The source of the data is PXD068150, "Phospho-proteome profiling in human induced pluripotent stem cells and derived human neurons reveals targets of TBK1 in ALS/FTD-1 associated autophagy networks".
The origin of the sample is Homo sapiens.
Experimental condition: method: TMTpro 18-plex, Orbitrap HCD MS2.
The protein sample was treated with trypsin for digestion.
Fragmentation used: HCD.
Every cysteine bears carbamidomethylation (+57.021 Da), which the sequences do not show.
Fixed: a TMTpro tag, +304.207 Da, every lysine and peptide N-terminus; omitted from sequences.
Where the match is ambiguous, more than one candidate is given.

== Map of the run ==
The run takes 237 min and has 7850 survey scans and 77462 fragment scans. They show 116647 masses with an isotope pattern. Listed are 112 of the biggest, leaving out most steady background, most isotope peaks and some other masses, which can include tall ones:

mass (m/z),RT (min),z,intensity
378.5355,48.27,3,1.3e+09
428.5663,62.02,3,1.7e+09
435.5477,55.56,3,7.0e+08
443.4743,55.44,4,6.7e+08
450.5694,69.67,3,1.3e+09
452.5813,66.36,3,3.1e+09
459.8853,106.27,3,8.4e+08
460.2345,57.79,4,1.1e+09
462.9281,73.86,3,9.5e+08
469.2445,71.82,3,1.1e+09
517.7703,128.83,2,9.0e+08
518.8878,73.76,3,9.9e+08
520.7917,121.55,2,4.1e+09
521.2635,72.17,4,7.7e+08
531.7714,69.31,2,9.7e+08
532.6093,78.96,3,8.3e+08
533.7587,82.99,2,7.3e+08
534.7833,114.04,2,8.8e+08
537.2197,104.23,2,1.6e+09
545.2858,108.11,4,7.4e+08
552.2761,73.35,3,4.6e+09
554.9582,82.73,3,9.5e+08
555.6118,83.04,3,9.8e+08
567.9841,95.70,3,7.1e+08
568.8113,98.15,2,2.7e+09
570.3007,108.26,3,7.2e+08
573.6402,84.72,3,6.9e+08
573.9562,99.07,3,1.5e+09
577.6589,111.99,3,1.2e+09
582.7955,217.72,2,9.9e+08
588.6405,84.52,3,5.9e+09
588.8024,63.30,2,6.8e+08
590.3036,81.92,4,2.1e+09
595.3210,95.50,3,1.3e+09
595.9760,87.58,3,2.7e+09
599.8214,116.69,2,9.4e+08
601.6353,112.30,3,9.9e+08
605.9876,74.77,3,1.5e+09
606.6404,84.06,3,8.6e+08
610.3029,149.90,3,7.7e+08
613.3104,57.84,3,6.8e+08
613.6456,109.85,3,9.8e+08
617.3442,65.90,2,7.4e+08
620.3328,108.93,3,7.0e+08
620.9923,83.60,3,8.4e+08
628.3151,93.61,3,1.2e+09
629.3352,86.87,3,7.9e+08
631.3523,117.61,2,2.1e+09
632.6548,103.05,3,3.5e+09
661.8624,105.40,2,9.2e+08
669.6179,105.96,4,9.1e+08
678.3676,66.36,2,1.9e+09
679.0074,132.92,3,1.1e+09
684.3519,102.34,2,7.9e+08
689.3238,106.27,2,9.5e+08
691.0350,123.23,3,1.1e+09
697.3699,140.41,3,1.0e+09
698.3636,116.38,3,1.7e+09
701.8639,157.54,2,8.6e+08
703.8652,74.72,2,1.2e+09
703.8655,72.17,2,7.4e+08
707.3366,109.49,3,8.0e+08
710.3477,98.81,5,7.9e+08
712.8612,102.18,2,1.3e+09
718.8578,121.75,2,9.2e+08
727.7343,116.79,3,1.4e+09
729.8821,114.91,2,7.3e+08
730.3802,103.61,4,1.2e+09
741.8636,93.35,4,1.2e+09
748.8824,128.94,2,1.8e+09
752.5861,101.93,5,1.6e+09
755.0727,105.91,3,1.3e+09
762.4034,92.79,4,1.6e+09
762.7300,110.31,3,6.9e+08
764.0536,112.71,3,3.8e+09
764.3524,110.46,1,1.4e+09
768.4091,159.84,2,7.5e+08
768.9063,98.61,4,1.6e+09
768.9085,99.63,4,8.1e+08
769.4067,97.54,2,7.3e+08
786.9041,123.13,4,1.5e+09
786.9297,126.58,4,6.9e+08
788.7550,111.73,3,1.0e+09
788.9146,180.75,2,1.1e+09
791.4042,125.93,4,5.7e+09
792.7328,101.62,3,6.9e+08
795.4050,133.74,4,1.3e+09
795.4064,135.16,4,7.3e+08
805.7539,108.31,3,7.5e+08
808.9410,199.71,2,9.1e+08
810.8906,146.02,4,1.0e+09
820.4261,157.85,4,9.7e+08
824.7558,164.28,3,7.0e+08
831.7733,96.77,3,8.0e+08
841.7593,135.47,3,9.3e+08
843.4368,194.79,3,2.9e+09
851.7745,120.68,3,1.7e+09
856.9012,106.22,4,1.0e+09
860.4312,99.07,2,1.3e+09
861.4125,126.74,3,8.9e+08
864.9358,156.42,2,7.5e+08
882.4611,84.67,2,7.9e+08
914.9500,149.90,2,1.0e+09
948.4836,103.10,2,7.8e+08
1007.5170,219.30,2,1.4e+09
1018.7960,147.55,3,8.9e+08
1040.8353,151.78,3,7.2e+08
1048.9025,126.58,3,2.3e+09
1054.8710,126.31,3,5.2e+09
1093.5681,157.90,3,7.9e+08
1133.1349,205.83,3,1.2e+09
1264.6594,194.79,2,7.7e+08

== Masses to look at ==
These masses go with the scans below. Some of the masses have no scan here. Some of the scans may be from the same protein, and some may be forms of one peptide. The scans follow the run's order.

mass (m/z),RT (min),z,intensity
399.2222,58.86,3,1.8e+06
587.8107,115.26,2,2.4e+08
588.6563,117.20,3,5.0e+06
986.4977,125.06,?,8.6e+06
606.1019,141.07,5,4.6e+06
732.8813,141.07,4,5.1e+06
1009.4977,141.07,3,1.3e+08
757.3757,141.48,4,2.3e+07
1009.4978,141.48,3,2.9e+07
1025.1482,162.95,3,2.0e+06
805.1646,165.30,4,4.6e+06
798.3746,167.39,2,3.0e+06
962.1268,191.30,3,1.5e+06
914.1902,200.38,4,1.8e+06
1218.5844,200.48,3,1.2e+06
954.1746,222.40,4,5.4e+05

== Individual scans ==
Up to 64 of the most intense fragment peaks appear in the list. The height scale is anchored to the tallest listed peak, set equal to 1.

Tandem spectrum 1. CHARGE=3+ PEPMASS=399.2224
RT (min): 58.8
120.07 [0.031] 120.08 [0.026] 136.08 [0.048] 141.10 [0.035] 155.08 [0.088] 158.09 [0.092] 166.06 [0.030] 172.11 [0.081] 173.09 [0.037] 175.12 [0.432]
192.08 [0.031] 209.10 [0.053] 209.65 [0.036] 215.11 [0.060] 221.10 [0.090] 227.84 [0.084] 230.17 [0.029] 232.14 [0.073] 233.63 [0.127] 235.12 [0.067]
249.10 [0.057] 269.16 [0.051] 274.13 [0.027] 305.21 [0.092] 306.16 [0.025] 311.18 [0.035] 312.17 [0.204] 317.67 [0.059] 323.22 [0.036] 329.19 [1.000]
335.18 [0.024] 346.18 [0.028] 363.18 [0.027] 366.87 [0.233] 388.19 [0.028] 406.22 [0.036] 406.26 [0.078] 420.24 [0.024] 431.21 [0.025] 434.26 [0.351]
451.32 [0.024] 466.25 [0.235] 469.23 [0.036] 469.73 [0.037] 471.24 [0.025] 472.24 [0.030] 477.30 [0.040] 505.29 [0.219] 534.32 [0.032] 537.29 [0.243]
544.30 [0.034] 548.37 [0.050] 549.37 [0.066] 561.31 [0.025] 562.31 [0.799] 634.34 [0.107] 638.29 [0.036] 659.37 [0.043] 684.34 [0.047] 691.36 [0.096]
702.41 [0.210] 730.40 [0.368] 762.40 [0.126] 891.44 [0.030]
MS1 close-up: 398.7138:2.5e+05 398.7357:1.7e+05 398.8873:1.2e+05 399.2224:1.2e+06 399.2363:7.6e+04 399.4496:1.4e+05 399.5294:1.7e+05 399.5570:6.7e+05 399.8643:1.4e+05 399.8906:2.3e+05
Ranking:
- EAGPAHPGR, probability 99%
Ions assigned: 329.19 (y3), 562.31 (b3), 175.12 (y1), 730.40 (b5), 434.26 (b1), 537.29 (y5), 466.25 (y4), 505.29 (b2), 702.41 (a5), 312.17 (y3-NH3), 233.63 (y4++), 762.40 (y8), 634.34 (y6), 691.36 (y7), 305.21 (intact tag), 158.09 (y1-NH3), 155.08 (int(GP)), 406.26 (a1), 232.14 (y2), 235.12 (int(HP)), 215.11 (y2-NH3), 317.67 (y6++), 209.10 (int(AH)), 659.37 (b4), 477.30 (a2), 311.18 (y3-H2O), 544.30 (b3-H2O), 534.32 (a3), 346.18 (y7++), 363.18 (int(GPAH)), 306.16 (int(PAH))

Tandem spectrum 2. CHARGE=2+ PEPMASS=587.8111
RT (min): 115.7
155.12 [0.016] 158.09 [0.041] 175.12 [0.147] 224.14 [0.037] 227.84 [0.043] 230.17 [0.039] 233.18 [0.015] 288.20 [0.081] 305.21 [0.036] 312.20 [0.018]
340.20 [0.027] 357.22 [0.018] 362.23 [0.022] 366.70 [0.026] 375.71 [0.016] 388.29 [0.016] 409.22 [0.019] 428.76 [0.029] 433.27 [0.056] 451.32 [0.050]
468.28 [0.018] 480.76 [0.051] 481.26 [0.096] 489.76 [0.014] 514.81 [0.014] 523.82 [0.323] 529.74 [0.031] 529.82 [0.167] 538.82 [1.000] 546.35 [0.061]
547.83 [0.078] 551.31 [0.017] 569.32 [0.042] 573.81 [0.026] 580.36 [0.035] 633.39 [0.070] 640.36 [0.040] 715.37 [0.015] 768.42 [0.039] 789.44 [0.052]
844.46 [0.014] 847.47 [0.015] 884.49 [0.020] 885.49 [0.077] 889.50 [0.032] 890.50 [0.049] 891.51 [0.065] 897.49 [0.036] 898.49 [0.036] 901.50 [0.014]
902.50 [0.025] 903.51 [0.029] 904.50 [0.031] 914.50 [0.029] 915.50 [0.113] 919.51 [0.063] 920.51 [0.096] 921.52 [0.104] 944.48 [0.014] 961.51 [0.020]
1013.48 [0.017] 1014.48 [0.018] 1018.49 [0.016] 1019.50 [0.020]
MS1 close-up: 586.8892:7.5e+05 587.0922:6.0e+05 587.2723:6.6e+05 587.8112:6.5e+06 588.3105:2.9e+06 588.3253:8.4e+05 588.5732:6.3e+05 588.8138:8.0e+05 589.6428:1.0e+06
Ranking:
- GALSSS[Phospho]LR, probability 85%
- GALSS[Phospho]SLR, probability 15%
The peaks do not settle the modification site.
Ions assigned for the first candidate: 538.82 (parent-H3PO4++), 175.12 (y1), 288.20 (y2), 633.39 (b4), 546.35 (b3), 433.27 (b2), 789.44 (b6-H3PO4), 158.09 (y1-NH3), 305.21 (intact tag), 362.23 (b1), 357.22 (y3-H3PO4)

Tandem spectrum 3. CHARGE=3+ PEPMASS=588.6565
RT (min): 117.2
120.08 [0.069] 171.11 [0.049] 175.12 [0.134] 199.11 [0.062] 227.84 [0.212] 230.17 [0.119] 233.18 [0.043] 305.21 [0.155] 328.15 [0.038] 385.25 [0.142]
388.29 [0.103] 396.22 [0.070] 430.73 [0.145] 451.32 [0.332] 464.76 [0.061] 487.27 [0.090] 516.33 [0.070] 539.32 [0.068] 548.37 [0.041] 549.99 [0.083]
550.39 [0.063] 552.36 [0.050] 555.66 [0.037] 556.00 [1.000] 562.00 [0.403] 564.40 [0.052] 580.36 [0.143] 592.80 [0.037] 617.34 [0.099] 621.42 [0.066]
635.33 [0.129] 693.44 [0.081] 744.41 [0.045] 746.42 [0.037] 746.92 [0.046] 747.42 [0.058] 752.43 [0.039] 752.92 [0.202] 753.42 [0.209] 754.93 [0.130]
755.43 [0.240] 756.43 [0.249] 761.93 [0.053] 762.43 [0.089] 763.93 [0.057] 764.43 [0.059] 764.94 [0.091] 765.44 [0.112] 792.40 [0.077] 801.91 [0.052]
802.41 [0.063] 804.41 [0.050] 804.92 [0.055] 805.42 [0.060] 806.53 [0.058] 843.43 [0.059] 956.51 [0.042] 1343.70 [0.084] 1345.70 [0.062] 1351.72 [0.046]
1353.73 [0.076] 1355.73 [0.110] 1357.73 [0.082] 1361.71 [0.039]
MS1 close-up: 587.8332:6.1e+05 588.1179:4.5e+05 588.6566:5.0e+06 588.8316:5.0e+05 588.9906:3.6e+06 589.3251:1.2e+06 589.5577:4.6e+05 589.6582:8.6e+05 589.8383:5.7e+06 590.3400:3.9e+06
Ranking:
- NTDRS[Phospho]LLEK, probability 99%
Ions assigned: 556.00 (parent-H3PO4+++), 451.32 (y1), 305.21 (intact tag), 430.73 (b5-H3PO4++), 580.36 (y2), 635.33 (b3), 487.27 (y5++), 693.44 (y3), 516.33 (y6-H3PO4++), 396.22 (b4++), 1345.70 (y8), 806.53 (y4), 592.80 (b7++)

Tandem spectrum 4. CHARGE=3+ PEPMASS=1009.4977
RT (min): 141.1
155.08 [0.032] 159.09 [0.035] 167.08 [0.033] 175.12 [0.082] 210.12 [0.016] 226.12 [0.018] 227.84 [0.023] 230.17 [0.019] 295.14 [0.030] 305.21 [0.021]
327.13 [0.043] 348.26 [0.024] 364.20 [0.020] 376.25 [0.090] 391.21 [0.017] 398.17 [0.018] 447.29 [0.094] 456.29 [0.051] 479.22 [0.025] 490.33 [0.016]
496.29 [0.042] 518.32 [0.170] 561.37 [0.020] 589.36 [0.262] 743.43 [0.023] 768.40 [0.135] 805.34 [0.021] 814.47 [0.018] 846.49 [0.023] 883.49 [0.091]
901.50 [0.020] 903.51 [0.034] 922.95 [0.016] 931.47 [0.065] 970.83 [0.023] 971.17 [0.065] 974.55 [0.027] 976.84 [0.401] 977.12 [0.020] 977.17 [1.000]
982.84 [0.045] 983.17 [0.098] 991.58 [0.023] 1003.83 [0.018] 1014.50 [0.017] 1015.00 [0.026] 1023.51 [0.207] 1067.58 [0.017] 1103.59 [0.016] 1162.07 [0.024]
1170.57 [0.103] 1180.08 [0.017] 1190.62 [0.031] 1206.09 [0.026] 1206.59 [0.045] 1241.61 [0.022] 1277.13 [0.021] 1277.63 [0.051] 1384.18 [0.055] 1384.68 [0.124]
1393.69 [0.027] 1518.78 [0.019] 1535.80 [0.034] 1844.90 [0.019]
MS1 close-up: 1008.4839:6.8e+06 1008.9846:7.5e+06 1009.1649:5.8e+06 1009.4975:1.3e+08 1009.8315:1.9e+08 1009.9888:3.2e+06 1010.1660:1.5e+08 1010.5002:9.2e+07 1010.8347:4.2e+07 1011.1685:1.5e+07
Ranking:
- AAAAPGASPS[Phospho]PGGDAAWSEAGPGPRPLAR, probability 60%
- AAAAPGAS[Phospho]PSPGGDAAWSEAGPGPRPLAR, probability 30%
The peaks do not settle the modification site.
Ions assigned for the first candidate: 977.17 (parent-H3PO4+++ isotope), 976.84 (parent-H3PO4+++), 589.36 (b4), 518.32 (b3), 768.40 (y15++), 1170.57 (y25-H3PO4++), 447.29 (b2), 883.49 (b8-H2O), 376.25 (b1), 175.12 (y1), 931.47 (y19++), 456.29 (y4), 1277.63 (y28-H3PO4++ isotope), 1206.59 (y26-H3PO4++ isotope), 327.13 (int(PGGD)), 496.29 (y10++), 159.09 (immonium W), 903.51 (y9-NH3), 1535.80 (y15), 155.08 (int(PG)), 1190.62 (y12-NH3), 974.55 (y10-NH3), 1393.69 (b14-H3PO4), 1206.09 (y26-H3PO4++), 1015.00 (y21-H3PO4++ isotope), 348.26 (a1), 743.43 (b6), 991.58 (y10), 846.49 (y8-NH3), 1241.61 (y27-H3PO4++), 305.21 (intact tag), 1277.13 (y28-H3PO4++), 561.37 (a4), 901.50 (b8), 1518.78 (y15-NH3), 1844.90 (y19-NH3), 226.12 (int(APG)), 814.47 (b7), 1003.83 (parent-NH3+++), 398.17 (int(PGGDA)), 1014.50 (y21-H3PO4++), 1067.58 (b10-H3PO4), 922.95 (y19-NH3++), 490.33 (a3), 1103.59 (y11-NH3)

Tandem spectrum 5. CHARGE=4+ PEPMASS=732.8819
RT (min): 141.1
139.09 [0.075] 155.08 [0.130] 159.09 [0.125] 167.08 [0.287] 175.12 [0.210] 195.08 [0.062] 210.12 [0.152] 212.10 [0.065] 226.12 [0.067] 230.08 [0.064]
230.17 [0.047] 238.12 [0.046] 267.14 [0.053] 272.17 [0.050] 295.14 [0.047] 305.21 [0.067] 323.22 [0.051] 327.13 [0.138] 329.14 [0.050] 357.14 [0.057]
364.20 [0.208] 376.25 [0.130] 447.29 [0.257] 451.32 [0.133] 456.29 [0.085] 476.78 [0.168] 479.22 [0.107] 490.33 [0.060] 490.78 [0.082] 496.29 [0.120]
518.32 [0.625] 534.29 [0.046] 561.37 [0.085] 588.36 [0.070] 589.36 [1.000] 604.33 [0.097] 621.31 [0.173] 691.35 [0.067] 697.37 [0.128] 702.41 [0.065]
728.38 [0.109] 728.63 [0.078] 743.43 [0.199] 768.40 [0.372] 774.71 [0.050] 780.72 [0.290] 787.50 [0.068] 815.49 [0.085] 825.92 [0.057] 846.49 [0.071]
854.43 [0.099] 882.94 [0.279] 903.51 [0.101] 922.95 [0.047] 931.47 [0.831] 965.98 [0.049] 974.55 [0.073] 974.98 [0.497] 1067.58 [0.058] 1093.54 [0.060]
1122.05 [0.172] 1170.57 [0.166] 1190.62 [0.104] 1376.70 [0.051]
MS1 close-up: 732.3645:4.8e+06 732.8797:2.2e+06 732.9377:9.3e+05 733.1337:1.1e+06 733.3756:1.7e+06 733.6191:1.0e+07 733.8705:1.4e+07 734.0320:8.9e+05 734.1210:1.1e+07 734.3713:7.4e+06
Ranking:
- AAAAPGAS[Dehydrated]PSPGGDAAWSEAGPGPRPLAR, probability 55%
- AAAAPGASPS[Dehydrated]PGGDAAWSEAGPGPRPLAR, probability 30%
The peaks do not settle the modification site.
Ions assigned for the first candidate: 589.36 (b4), 931.47 (y19++), 518.32 (b3), 974.98 (y20++), 768.40 (y15++), 780.72 (y25+++), 167.08 (int(S[Dehydrated]P)), 882.94 (y18++), 447.29 (b2), 175.12 (y1), 743.43 (b6), 621.31 (y19+++), 1122.05 (y24++), 1170.57 (y25++), 327.13 (int(PGGD)), 376.25 (b1), 155.08 (int(PG)), 697.37 (y13++), 159.09 (immonium W), 496.29 (y10++), 728.38 (parent-H2O++++), 479.22 (int(PGAS[Dehydrated]PS)), 1190.62 (y12-NH3), 903.51 (y9-NH3), 854.43 (y17++), 604.33 (y12++), 456.29 (y4), 561.37 (a4), 728.63 (parent-NH3++++), 139.09 (int(S[Dehydrated]P-CO)), 974.55 (y10-NH3), 846.49 (y8-NH3), 305.21 (intact tag), 226.12 (int(APG)), 212.10 (int(PGG)), 230.08 (int(GGD)), 1093.54 (y23++), 490.33 (a3), 1067.58 (b10), 825.92 (y16++), 1376.70 (y13-NH3), 965.98 (y20-H2O++), 922.95 (y19-NH3++), 295.14 (int(PGAS[Dehydrated])), 238.12 (int(AS[Dehydrated]P))

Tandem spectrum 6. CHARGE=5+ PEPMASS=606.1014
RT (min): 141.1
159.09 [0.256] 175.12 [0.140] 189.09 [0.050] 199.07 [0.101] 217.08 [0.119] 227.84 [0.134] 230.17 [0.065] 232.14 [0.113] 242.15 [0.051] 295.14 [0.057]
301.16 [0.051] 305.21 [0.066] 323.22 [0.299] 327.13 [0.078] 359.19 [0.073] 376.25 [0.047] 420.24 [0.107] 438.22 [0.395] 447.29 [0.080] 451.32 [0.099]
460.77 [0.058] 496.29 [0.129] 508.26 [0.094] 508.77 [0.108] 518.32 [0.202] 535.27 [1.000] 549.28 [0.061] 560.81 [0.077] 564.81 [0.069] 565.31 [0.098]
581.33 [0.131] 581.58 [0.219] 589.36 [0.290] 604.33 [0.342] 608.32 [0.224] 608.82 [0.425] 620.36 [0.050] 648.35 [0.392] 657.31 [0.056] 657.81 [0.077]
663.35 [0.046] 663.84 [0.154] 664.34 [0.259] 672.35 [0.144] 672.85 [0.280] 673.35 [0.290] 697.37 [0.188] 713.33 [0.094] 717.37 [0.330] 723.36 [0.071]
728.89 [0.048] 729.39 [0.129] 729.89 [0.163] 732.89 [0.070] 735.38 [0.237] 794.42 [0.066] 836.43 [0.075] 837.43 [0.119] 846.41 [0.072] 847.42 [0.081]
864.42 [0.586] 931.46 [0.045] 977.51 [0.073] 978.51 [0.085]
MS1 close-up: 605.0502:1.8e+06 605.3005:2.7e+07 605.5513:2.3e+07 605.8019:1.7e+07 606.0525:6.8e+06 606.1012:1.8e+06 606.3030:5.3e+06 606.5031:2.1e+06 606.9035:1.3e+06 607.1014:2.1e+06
Ranking:
- AAAAPGAS[Phospho]PSPGGDAAWSEAGPGPRPLAR, probability 65%
- AAAAPGASPS[Phospho]PGGDAAWSEAGPGPRPLAR, probability 20%
The peaks do not settle the modification site.
Ions assigned for the first candidate: 604.33 (y12++), 589.36 (b4), 159.09 (immonium W), 518.32 (b3), 697.37 (y13++), 175.12 (y1), 496.29 (y10++), 447.29 (b2), 560.81 (y11++), 732.89 (y14++), 305.21 (intact tag), 460.77 (y9++), 376.25 (b1), 931.46 (y19++)

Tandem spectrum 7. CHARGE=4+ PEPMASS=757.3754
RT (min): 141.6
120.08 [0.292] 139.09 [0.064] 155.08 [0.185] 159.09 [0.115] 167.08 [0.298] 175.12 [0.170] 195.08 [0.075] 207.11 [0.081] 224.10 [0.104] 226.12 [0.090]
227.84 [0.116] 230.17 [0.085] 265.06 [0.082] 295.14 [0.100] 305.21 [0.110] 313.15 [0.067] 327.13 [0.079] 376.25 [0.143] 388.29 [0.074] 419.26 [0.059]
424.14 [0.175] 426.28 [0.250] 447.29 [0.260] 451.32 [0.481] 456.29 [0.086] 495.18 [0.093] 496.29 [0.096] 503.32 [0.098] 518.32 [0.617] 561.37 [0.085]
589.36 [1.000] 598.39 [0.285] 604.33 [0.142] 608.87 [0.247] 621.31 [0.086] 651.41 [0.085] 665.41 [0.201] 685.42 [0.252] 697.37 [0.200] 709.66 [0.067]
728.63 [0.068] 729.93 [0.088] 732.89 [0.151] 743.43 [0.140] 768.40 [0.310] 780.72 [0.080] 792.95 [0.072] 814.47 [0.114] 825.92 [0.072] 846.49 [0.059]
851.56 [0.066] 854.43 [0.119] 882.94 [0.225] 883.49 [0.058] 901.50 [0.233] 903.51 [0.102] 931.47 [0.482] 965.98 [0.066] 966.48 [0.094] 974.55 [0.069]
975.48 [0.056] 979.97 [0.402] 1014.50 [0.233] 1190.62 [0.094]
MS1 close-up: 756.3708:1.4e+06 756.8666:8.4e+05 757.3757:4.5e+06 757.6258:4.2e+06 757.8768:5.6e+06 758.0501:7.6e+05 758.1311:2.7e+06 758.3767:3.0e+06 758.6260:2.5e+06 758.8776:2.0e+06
Ranking:
- AAAAPGASPS[Phospho]PGGDAAWSEAGPGPRPLAR, probability 99%
Ions assigned: 589.36 (b4), 518.32 (b3), 931.47 (y19++), 768.40 (y15++), 447.29 (b2), 901.50 (b8), 1014.50 (y21-H3PO4++), 882.94 (y18++), 697.37 (y13++), 155.08 (int(PG)), 175.12 (y1), 732.89 (y14++), 376.25 (b1), 604.33 (y12++), 743.43 (b6), 854.43 (y17++), 159.09 (immonium W), 814.47 (b7), 305.21 (intact tag), 903.51 (y9-NH3), 496.29 (y10++), 1190.62 (y12-NH3), 966.48 (y20-H3PO4++ isotope), 226.12 (int(APG)), 621.31 (y19+++), 456.29 (y4), 561.37 (a4), 265.06 (int(PS[Phospho])), 327.13 (int(PGGD)), 825.92 (y16++), 974.55 (y10-NH3), 313.15 (int(PGAS)), 965.98 (y20-H3PO4++), 846.49 (y8-NH3), 883.49 (b8-H2O)

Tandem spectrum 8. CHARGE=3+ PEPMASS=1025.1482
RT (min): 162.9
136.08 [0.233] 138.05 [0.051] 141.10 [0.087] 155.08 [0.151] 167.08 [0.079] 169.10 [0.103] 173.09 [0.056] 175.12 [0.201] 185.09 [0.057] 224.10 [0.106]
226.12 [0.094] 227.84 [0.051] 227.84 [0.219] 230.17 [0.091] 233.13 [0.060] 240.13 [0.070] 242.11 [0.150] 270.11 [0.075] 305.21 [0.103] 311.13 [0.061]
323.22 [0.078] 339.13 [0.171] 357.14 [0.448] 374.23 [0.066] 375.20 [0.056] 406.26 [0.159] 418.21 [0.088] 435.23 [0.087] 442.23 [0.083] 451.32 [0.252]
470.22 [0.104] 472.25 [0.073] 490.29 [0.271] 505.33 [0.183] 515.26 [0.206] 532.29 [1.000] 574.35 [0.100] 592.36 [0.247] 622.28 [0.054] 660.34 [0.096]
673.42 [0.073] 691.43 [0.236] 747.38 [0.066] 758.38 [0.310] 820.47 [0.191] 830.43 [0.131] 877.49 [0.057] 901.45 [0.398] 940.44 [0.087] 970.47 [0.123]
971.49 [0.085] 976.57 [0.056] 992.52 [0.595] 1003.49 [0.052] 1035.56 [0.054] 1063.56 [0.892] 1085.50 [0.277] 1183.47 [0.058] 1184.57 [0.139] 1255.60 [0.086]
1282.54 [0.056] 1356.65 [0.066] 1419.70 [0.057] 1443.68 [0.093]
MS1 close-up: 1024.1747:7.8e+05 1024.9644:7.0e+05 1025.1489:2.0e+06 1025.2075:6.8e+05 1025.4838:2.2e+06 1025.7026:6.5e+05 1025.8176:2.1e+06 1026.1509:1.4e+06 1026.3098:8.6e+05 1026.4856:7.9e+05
Ranking:
- TVSVEGDAPGSDLSTAVDS[Phospho]PGSQPPYR, probability 99%
Ions assigned: 532.29 (y4), 1063.56 (b8), 992.52 (b7), 357.14 (int(PGSD)), 901.45 (y8), 1085.50 (y10-H3PO4), 592.36 (b3), 691.43 (b4), 136.08 (immonium Y), 515.26 (y4-NH3), 175.12 (y1), 820.47 (b5), 505.33 (b2), 406.26 (b1), 155.08 (int(PG)), 242.11 (int(PGS)), 1184.57 (y11-H3PO4), 970.47 (y9-H3PO4), 224.10 (int(PGS-H2O)), 470.22 (int(PGSDL)), 305.21 (intact tag), 169.10 (int(AP)), 574.35 (b3-H2O), 660.34 (y5), 226.12 (int(QP)), 1443.68 (y14-H3PO4), 418.21 (y3-NH3), 435.23 (y3), 141.10 (int(AP-CO)), 1255.60 (y12-H3PO4), 442.23 (y8-H2O++), 673.42 (b4-H2O), 747.38 (y6), 1356.65 (y13-H3PO4), 1183.47 (y10), 1419.70 (b12), 877.49 (b6), 1282.54 (y11), 173.09 (int(TA)), 1035.56 (a8)

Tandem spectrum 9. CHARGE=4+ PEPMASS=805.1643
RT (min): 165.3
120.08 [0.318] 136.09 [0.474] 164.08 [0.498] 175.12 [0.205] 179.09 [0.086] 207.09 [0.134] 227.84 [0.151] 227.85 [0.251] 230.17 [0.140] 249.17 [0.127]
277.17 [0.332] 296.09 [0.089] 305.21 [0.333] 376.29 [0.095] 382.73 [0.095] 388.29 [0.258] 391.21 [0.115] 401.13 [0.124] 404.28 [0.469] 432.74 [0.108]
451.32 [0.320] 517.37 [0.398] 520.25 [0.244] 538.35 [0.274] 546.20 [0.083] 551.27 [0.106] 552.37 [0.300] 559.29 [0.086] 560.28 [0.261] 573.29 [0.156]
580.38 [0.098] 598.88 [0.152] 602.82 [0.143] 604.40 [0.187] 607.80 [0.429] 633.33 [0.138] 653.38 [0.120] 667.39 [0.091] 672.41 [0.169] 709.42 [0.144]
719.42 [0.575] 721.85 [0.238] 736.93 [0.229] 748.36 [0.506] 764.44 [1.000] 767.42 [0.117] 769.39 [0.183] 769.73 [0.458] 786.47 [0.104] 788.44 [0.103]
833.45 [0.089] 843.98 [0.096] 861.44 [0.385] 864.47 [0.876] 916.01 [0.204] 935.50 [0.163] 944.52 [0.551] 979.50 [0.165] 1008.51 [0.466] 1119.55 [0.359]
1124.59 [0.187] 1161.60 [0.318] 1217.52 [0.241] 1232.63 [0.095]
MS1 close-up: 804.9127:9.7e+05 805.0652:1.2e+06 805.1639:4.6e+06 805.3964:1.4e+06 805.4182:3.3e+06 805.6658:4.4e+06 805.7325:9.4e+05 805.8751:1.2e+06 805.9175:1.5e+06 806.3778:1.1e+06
Ranking:
- VISDSES[Phospho]DIGGSDVEFKPDTK, probability 80%
- VISDS[Phospho]ESDIGGSDVEFKPDTK, probability 20%
The peaks do not settle the modification site.
Ions assigned for the first candidate: 764.44 (y4), 719.42 (b4), 944.52 (y12++), 404.28 (b1), 517.37 (b2), 1119.55 (b8-H3PO4), 305.21 (intact tag), 451.32 (y1), 120.08 (immonium F), 552.37 (y2), 1217.52 (b8), 736.93 (y7++), 916.01 (y11++), 604.40 (b3), 672.41 (y6++), 935.50 (b6), 598.88 (y5++), 709.42 (int(EFK)), 786.47 (y8++), 788.44 (b5-H2O), 843.98 (y9++), 1232.63 (b9-H3PO4), 376.29 (a1), 382.73 (y4++), 667.39 (y3)

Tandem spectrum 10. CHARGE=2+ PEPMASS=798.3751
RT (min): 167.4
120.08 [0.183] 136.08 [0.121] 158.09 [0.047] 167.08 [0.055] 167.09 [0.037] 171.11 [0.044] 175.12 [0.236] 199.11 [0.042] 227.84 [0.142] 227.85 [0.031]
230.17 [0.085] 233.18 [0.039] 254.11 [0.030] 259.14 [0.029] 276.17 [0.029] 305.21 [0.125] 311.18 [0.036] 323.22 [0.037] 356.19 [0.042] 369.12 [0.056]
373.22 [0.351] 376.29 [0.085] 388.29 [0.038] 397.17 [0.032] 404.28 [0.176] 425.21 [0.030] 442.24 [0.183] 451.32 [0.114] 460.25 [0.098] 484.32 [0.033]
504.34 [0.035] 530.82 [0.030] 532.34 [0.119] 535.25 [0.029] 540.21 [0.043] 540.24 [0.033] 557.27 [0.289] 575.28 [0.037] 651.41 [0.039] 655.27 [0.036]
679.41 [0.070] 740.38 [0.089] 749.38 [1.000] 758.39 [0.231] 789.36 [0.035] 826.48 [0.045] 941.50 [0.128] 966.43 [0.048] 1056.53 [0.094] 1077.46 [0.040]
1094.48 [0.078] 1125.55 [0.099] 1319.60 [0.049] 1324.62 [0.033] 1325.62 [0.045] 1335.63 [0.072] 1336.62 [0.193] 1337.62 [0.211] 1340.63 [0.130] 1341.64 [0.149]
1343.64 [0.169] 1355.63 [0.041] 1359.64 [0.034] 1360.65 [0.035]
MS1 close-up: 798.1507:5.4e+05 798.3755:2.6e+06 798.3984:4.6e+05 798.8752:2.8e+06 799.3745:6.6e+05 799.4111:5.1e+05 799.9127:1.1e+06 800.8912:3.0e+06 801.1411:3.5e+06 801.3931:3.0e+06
Ranking:
- VQFFDDS[Phospho]PTR, probability 99%
Ions assigned: 749.38 (parent-H3PO4++), 373.22 (y3), 557.27 (y5-H3PO4), 175.12 (y1), 120.08 (immonium F), 442.24 (y4-H3PO4), 404.28 (b1), 941.50 (b5), 305.21 (intact tag), 532.34 (b2), 1125.55 (b7-H3PO4), 1056.53 (b6), 376.29 (a1), 1094.48 (y9-H3PO4), 679.41 (b3), 966.43 (y8-H3PO4), 158.09 (y1-NH3), 826.48 (b4), 171.11 (int(PT-CO)), 540.21 (y4), 199.11 (int(PT)), 356.19 (y3-NH3), 651.41 (a3), 504.34 (a2), 789.36 (parent-H2O++), 276.17 (y2), 259.14 (y2-NH3)

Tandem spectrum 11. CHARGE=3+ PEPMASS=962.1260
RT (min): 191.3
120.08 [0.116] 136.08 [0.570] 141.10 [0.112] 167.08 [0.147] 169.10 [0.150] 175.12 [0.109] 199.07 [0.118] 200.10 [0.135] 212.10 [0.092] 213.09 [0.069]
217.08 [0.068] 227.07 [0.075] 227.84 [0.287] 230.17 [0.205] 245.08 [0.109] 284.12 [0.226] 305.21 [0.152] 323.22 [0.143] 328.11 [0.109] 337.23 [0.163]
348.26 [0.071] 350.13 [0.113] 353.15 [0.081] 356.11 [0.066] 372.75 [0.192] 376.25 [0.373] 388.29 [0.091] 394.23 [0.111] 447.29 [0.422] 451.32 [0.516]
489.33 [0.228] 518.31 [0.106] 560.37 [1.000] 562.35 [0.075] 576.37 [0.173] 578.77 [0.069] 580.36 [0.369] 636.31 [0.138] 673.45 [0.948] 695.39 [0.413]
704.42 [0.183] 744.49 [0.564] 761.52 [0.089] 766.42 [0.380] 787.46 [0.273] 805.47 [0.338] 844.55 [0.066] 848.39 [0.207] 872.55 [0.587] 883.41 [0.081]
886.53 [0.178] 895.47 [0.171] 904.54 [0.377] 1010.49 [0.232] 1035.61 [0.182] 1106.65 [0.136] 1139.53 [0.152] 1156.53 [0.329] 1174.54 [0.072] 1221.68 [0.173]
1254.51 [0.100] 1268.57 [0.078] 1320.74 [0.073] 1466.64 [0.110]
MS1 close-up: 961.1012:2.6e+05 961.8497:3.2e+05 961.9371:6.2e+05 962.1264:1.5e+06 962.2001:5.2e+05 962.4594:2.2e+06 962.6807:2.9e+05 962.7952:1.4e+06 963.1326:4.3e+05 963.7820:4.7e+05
Ranking:
- AALLAQYADVT[Phospho]DEEDEADEK, probability 99%
Ions assigned: 560.37 (b3), 673.45 (b4), 872.55 (b6), 136.08 (immonium Y), 744.49 (b5), 451.32 (y1), 447.29 (b2), 695.39 (y3), 766.42 (y4), 376.25 (b1), 580.36 (y2), 1010.49 (y6), 1035.61 (b7), 1221.68 (b9), 895.47 (y5), 305.21 (intact tag), 1139.53 (y7), 1106.65 (b8), 200.10 (int(AQ)), 350.13 (int(YAD)), 1466.64 (y10-H3PO4), 245.08 (int(DE)), 1268.57 (y8), 562.35 (y2-H2O), 227.07 (int(DE-H2O)), 1320.74 (b10), 348.26 (a1), 217.08 (int(DE-CO)), 844.55 (a6)

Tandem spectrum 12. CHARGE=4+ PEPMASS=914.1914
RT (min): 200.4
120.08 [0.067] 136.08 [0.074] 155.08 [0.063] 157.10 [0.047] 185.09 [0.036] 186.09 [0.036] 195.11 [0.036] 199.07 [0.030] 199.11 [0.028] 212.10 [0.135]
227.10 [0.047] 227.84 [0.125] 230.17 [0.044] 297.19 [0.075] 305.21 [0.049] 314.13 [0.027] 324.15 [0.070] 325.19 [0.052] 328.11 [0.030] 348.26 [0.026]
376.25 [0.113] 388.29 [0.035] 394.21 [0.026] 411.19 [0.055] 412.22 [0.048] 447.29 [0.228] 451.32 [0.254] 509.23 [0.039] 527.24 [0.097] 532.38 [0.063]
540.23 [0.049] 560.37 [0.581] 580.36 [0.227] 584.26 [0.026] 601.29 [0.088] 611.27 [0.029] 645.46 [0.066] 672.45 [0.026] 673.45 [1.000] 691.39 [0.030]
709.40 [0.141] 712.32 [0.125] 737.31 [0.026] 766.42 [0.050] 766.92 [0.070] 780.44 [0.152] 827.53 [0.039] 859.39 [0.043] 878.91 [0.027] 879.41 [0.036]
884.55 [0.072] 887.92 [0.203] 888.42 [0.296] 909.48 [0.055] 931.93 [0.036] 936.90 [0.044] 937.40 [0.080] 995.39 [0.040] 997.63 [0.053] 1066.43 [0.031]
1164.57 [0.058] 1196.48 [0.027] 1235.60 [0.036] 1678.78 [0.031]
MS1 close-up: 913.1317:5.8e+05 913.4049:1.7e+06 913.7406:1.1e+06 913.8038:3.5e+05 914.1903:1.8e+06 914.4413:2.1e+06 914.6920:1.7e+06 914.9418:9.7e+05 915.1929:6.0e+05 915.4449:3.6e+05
Ranking:
- AALIPGGLSDGQFYSPPESEAGS[Phospho]EEAEEK, probability 95%
Ions assigned: 673.45 (b4), 560.37 (b3), 888.42 (y14-H3PO4++ isotope), 451.32 (y1), 447.29 (b2), 580.36 (y2), 887.92 (y14-H3PO4++), 780.44 (y4), 709.40 (y3), 212.10 (int(PGG)), 376.25 (b1), 527.24 (int(PGGLSD)), 937.40 (y14++ isotope), 136.08 (immonium Y), 884.55 (b7), 324.15 (int(PPE)), 120.08 (immonium F), 645.46 (a4), 532.38 (a3), 155.08 (int(PG)), 1164.57 (y8-H3PO4), 909.48 (y5), 411.19 (int(SPPE)), 997.63 (b8), 325.19 (int(IPGG)), 305.21 (intact tag), 540.23 (int(PPESE)), 412.22 (int(PGGLS)), 227.10 (int(PE)), 157.10 (int(SP-CO)), 936.90 (y14++), 827.53 (b6), 185.09 (int(SP)), 195.11 (int(PP)), 1235.60 (y9-H3PO4), 186.09 (int(GQ)), 691.39 (y3-H2O), 611.27 (int(PPESEA)), 199.11 (int(PE-CO)), 314.13 (int(PES)), 348.26 (a1)

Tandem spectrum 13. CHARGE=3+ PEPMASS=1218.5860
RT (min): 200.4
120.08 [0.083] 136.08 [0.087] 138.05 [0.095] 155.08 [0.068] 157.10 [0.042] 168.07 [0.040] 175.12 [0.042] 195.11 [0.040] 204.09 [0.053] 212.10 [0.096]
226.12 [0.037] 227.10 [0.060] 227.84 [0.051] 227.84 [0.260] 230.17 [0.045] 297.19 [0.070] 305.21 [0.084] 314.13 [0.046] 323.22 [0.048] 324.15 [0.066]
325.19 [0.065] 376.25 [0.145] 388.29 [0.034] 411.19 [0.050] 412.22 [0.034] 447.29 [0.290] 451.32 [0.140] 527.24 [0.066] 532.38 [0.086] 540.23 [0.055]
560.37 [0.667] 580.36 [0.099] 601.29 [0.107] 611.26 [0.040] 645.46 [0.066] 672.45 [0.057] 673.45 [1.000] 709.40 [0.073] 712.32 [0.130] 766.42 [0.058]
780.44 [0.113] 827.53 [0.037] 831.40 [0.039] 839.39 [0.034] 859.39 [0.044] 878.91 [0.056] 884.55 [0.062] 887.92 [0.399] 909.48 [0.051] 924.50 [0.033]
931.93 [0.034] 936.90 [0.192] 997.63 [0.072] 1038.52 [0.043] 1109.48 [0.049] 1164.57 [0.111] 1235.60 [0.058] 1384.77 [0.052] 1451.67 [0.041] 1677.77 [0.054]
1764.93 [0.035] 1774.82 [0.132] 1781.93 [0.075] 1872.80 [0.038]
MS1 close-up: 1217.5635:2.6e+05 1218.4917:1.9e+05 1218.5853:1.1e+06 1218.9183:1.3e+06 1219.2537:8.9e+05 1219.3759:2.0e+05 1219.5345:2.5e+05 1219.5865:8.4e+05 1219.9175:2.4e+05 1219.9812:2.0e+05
The same neutral mass as scan 12, in a different charge state and at about the same time. The peaks in common include that scan's b7, b8, y1, y2, y3, y4, y5 and y14++.
Ranking:
- AALIPGGLSDGQFYSPPESEAGS[Phospho]EEAEEK, probability 98%
Ions assigned: 673.45 (b4), 560.37 (b3), 887.92 (y14-H3PO4++), 447.29 (b2), 936.90 (y14++), 376.25 (b1), 451.32 (y1), 1774.82 (y14-H3PO4), 780.44 (y4), 1164.57 (y8-H3PO4), 580.36 (y2), 212.10 (int(PGG)), 136.08 (immonium Y), 532.38 (a3), 305.21 (intact tag), 120.08 (immonium F), 1781.93 (b15), 709.40 (y3), 997.63 (b8), 155.08 (int(PG)), 527.24 (int(PGGLSD)), 645.46 (a4), 324.15 (int(PPE)), 325.19 (int(IPGG)), 884.55 (b7), 227.10 (int(PE)), 1235.60 (y9-H3PO4), 540.23 (int(PPESE)), 1677.77 (y13-H3PO4), 1384.77 (b12), 909.48 (y5), 411.19 (int(SPPE)), 314.13 (int(PES)), 1038.52 (y6), 1451.67 (y11-H3PO4), 195.11 (int(PP)), 611.26 (int(PPESEA)), 1872.80 (y14), 827.53 (b6), 412.22 (int(PGGLS)), 839.39 (y13-H3PO4++)

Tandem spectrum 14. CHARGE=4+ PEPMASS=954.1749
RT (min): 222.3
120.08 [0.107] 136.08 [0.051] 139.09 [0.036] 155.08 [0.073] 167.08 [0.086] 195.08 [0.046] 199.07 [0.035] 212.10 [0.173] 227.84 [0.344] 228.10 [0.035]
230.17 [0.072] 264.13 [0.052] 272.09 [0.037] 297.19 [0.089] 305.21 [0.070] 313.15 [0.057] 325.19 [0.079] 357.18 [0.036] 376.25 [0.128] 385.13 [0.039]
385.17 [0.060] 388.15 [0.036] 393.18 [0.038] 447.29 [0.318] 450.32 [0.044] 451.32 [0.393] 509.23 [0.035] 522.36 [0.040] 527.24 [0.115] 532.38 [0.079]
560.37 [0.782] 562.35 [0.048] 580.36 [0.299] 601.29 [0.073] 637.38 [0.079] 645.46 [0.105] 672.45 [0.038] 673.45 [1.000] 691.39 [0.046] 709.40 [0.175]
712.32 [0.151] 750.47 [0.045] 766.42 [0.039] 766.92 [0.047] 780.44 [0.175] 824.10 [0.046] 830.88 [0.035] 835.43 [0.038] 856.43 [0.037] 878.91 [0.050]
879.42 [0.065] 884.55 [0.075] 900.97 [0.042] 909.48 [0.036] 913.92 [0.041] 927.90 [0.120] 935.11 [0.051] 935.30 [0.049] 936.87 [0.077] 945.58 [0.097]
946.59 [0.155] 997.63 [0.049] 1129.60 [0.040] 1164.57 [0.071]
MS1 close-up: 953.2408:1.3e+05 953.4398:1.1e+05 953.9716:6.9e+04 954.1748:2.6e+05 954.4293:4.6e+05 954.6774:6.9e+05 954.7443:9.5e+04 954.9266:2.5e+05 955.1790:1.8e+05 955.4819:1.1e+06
Against scan 12, the neutral mass is about 159.93 Da heavier. Recurring here: scan 12's b4, b7, b8, y1, y2, y3, y4 and y5.
Ranking:
- AALIPGGLSDGQFYS[Phospho]PPES[Phospho]EAGS[Phospho]EEAEEK, probability 65%
- AALIPGGLS[Phospho]DGQFYSPPES[Phospho]EAGS[Phospho]EEAEEK, probability 5%
The peaks do not settle the modification site.
Ions assigned for the first candidate: 673.45 (b4), 560.37 (b3), 451.32 (y1), 447.29 (b2), 580.36 (y2), 780.44 (y4), 709.40 (y3), 212.10 (int(PGG)), 376.25 (b1), 927.90 (y14-H3PO4++), 527.24 (int(PGGLSD)), 120.08 (immonium F), 645.46 (a4), 532.38 (a3), 325.19 (int(IPGG)), 884.55 (b7), 155.08 (int(PG)), 1164.57 (y8-H3PO4), 305.21 (intact tag), 136.08 (immonium Y), 997.63 (b8), 562.35 (y2-H2O), 691.39 (y3-H2O), 388.15 (int(SDGQ)), 909.48 (y5)

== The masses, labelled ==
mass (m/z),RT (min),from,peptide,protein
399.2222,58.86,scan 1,EAGPAHPGR,IQSEC2
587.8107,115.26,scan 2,GALSSS[Phospho]LR (site uncertain),IQSEC2
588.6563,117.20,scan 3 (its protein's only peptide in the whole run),NTDRS[Phospho]LLEK,CGRRF1 (rests on one peptide)
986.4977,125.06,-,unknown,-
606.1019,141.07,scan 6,AAAAPGAS[Phospho]PSPGGDAAWSEAGPGPRPLAR (site uncertain),MSH6
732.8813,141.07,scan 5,AAAAPGAS[Dehydrated]PSPGGDAAWSEAGPGPRPLAR (site uncertain),MSH6
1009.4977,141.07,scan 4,AAAAPGASPS[Phospho]PGGDAAWSEAGPGPRPLAR (site uncertain),MSH6
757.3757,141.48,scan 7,AAAAPGASPS[Phospho]PGGDAAWSEAGPGPRPLAR,MSH6
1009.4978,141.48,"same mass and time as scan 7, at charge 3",AAAAPGASPS[Phospho]PGGDAAWSEAGPGPRPLAR,MSH6
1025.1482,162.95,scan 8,TVSVEGDAPGSDLSTAVDS[Phospho]PGSQPPYR,IQSEC2
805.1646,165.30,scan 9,VISDSES[Phospho]DIGGSDVEFKPDTK (site uncertain),MSH6
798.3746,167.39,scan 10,VQFFDDS[Phospho]PTR,MSH6
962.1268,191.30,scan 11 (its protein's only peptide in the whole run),AALLAQYADVT[Phospho]DEEDEADEK,CCDC43 (rests on one peptide)
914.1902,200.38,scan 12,AALIPGGLSDGQFYSPPESEAGS[Phospho]EEAEEK,STARD3NL
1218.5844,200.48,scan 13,AALIPGGLSDGQFYSPPESEAGS[Phospho]EEAEEK,STARD3NL
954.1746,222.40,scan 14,AALIPGGLSDGQFYS[Phospho]PPES[Phospho]EAGS[Phospho]EEAEEK (uncertain),"STARD3NL, if the peptide is right"

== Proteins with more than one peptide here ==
- Scans 1, 2 and 8: 3 peptides of IQ motif and SEC7 domain-containing protein 2 (IQSEC2, Q5JU85). These scans cover residues 174-182, 244-270 and 1138-1145 of its 1488 residues.
- Scans 4, 5, 6, 7, 9 and 10: 3 peptides of DNA mismatch repair protein Msh6 (MSH6, P52701). These scans cover residues 34-62, 131-140 and 250-270 of its 1360 residues.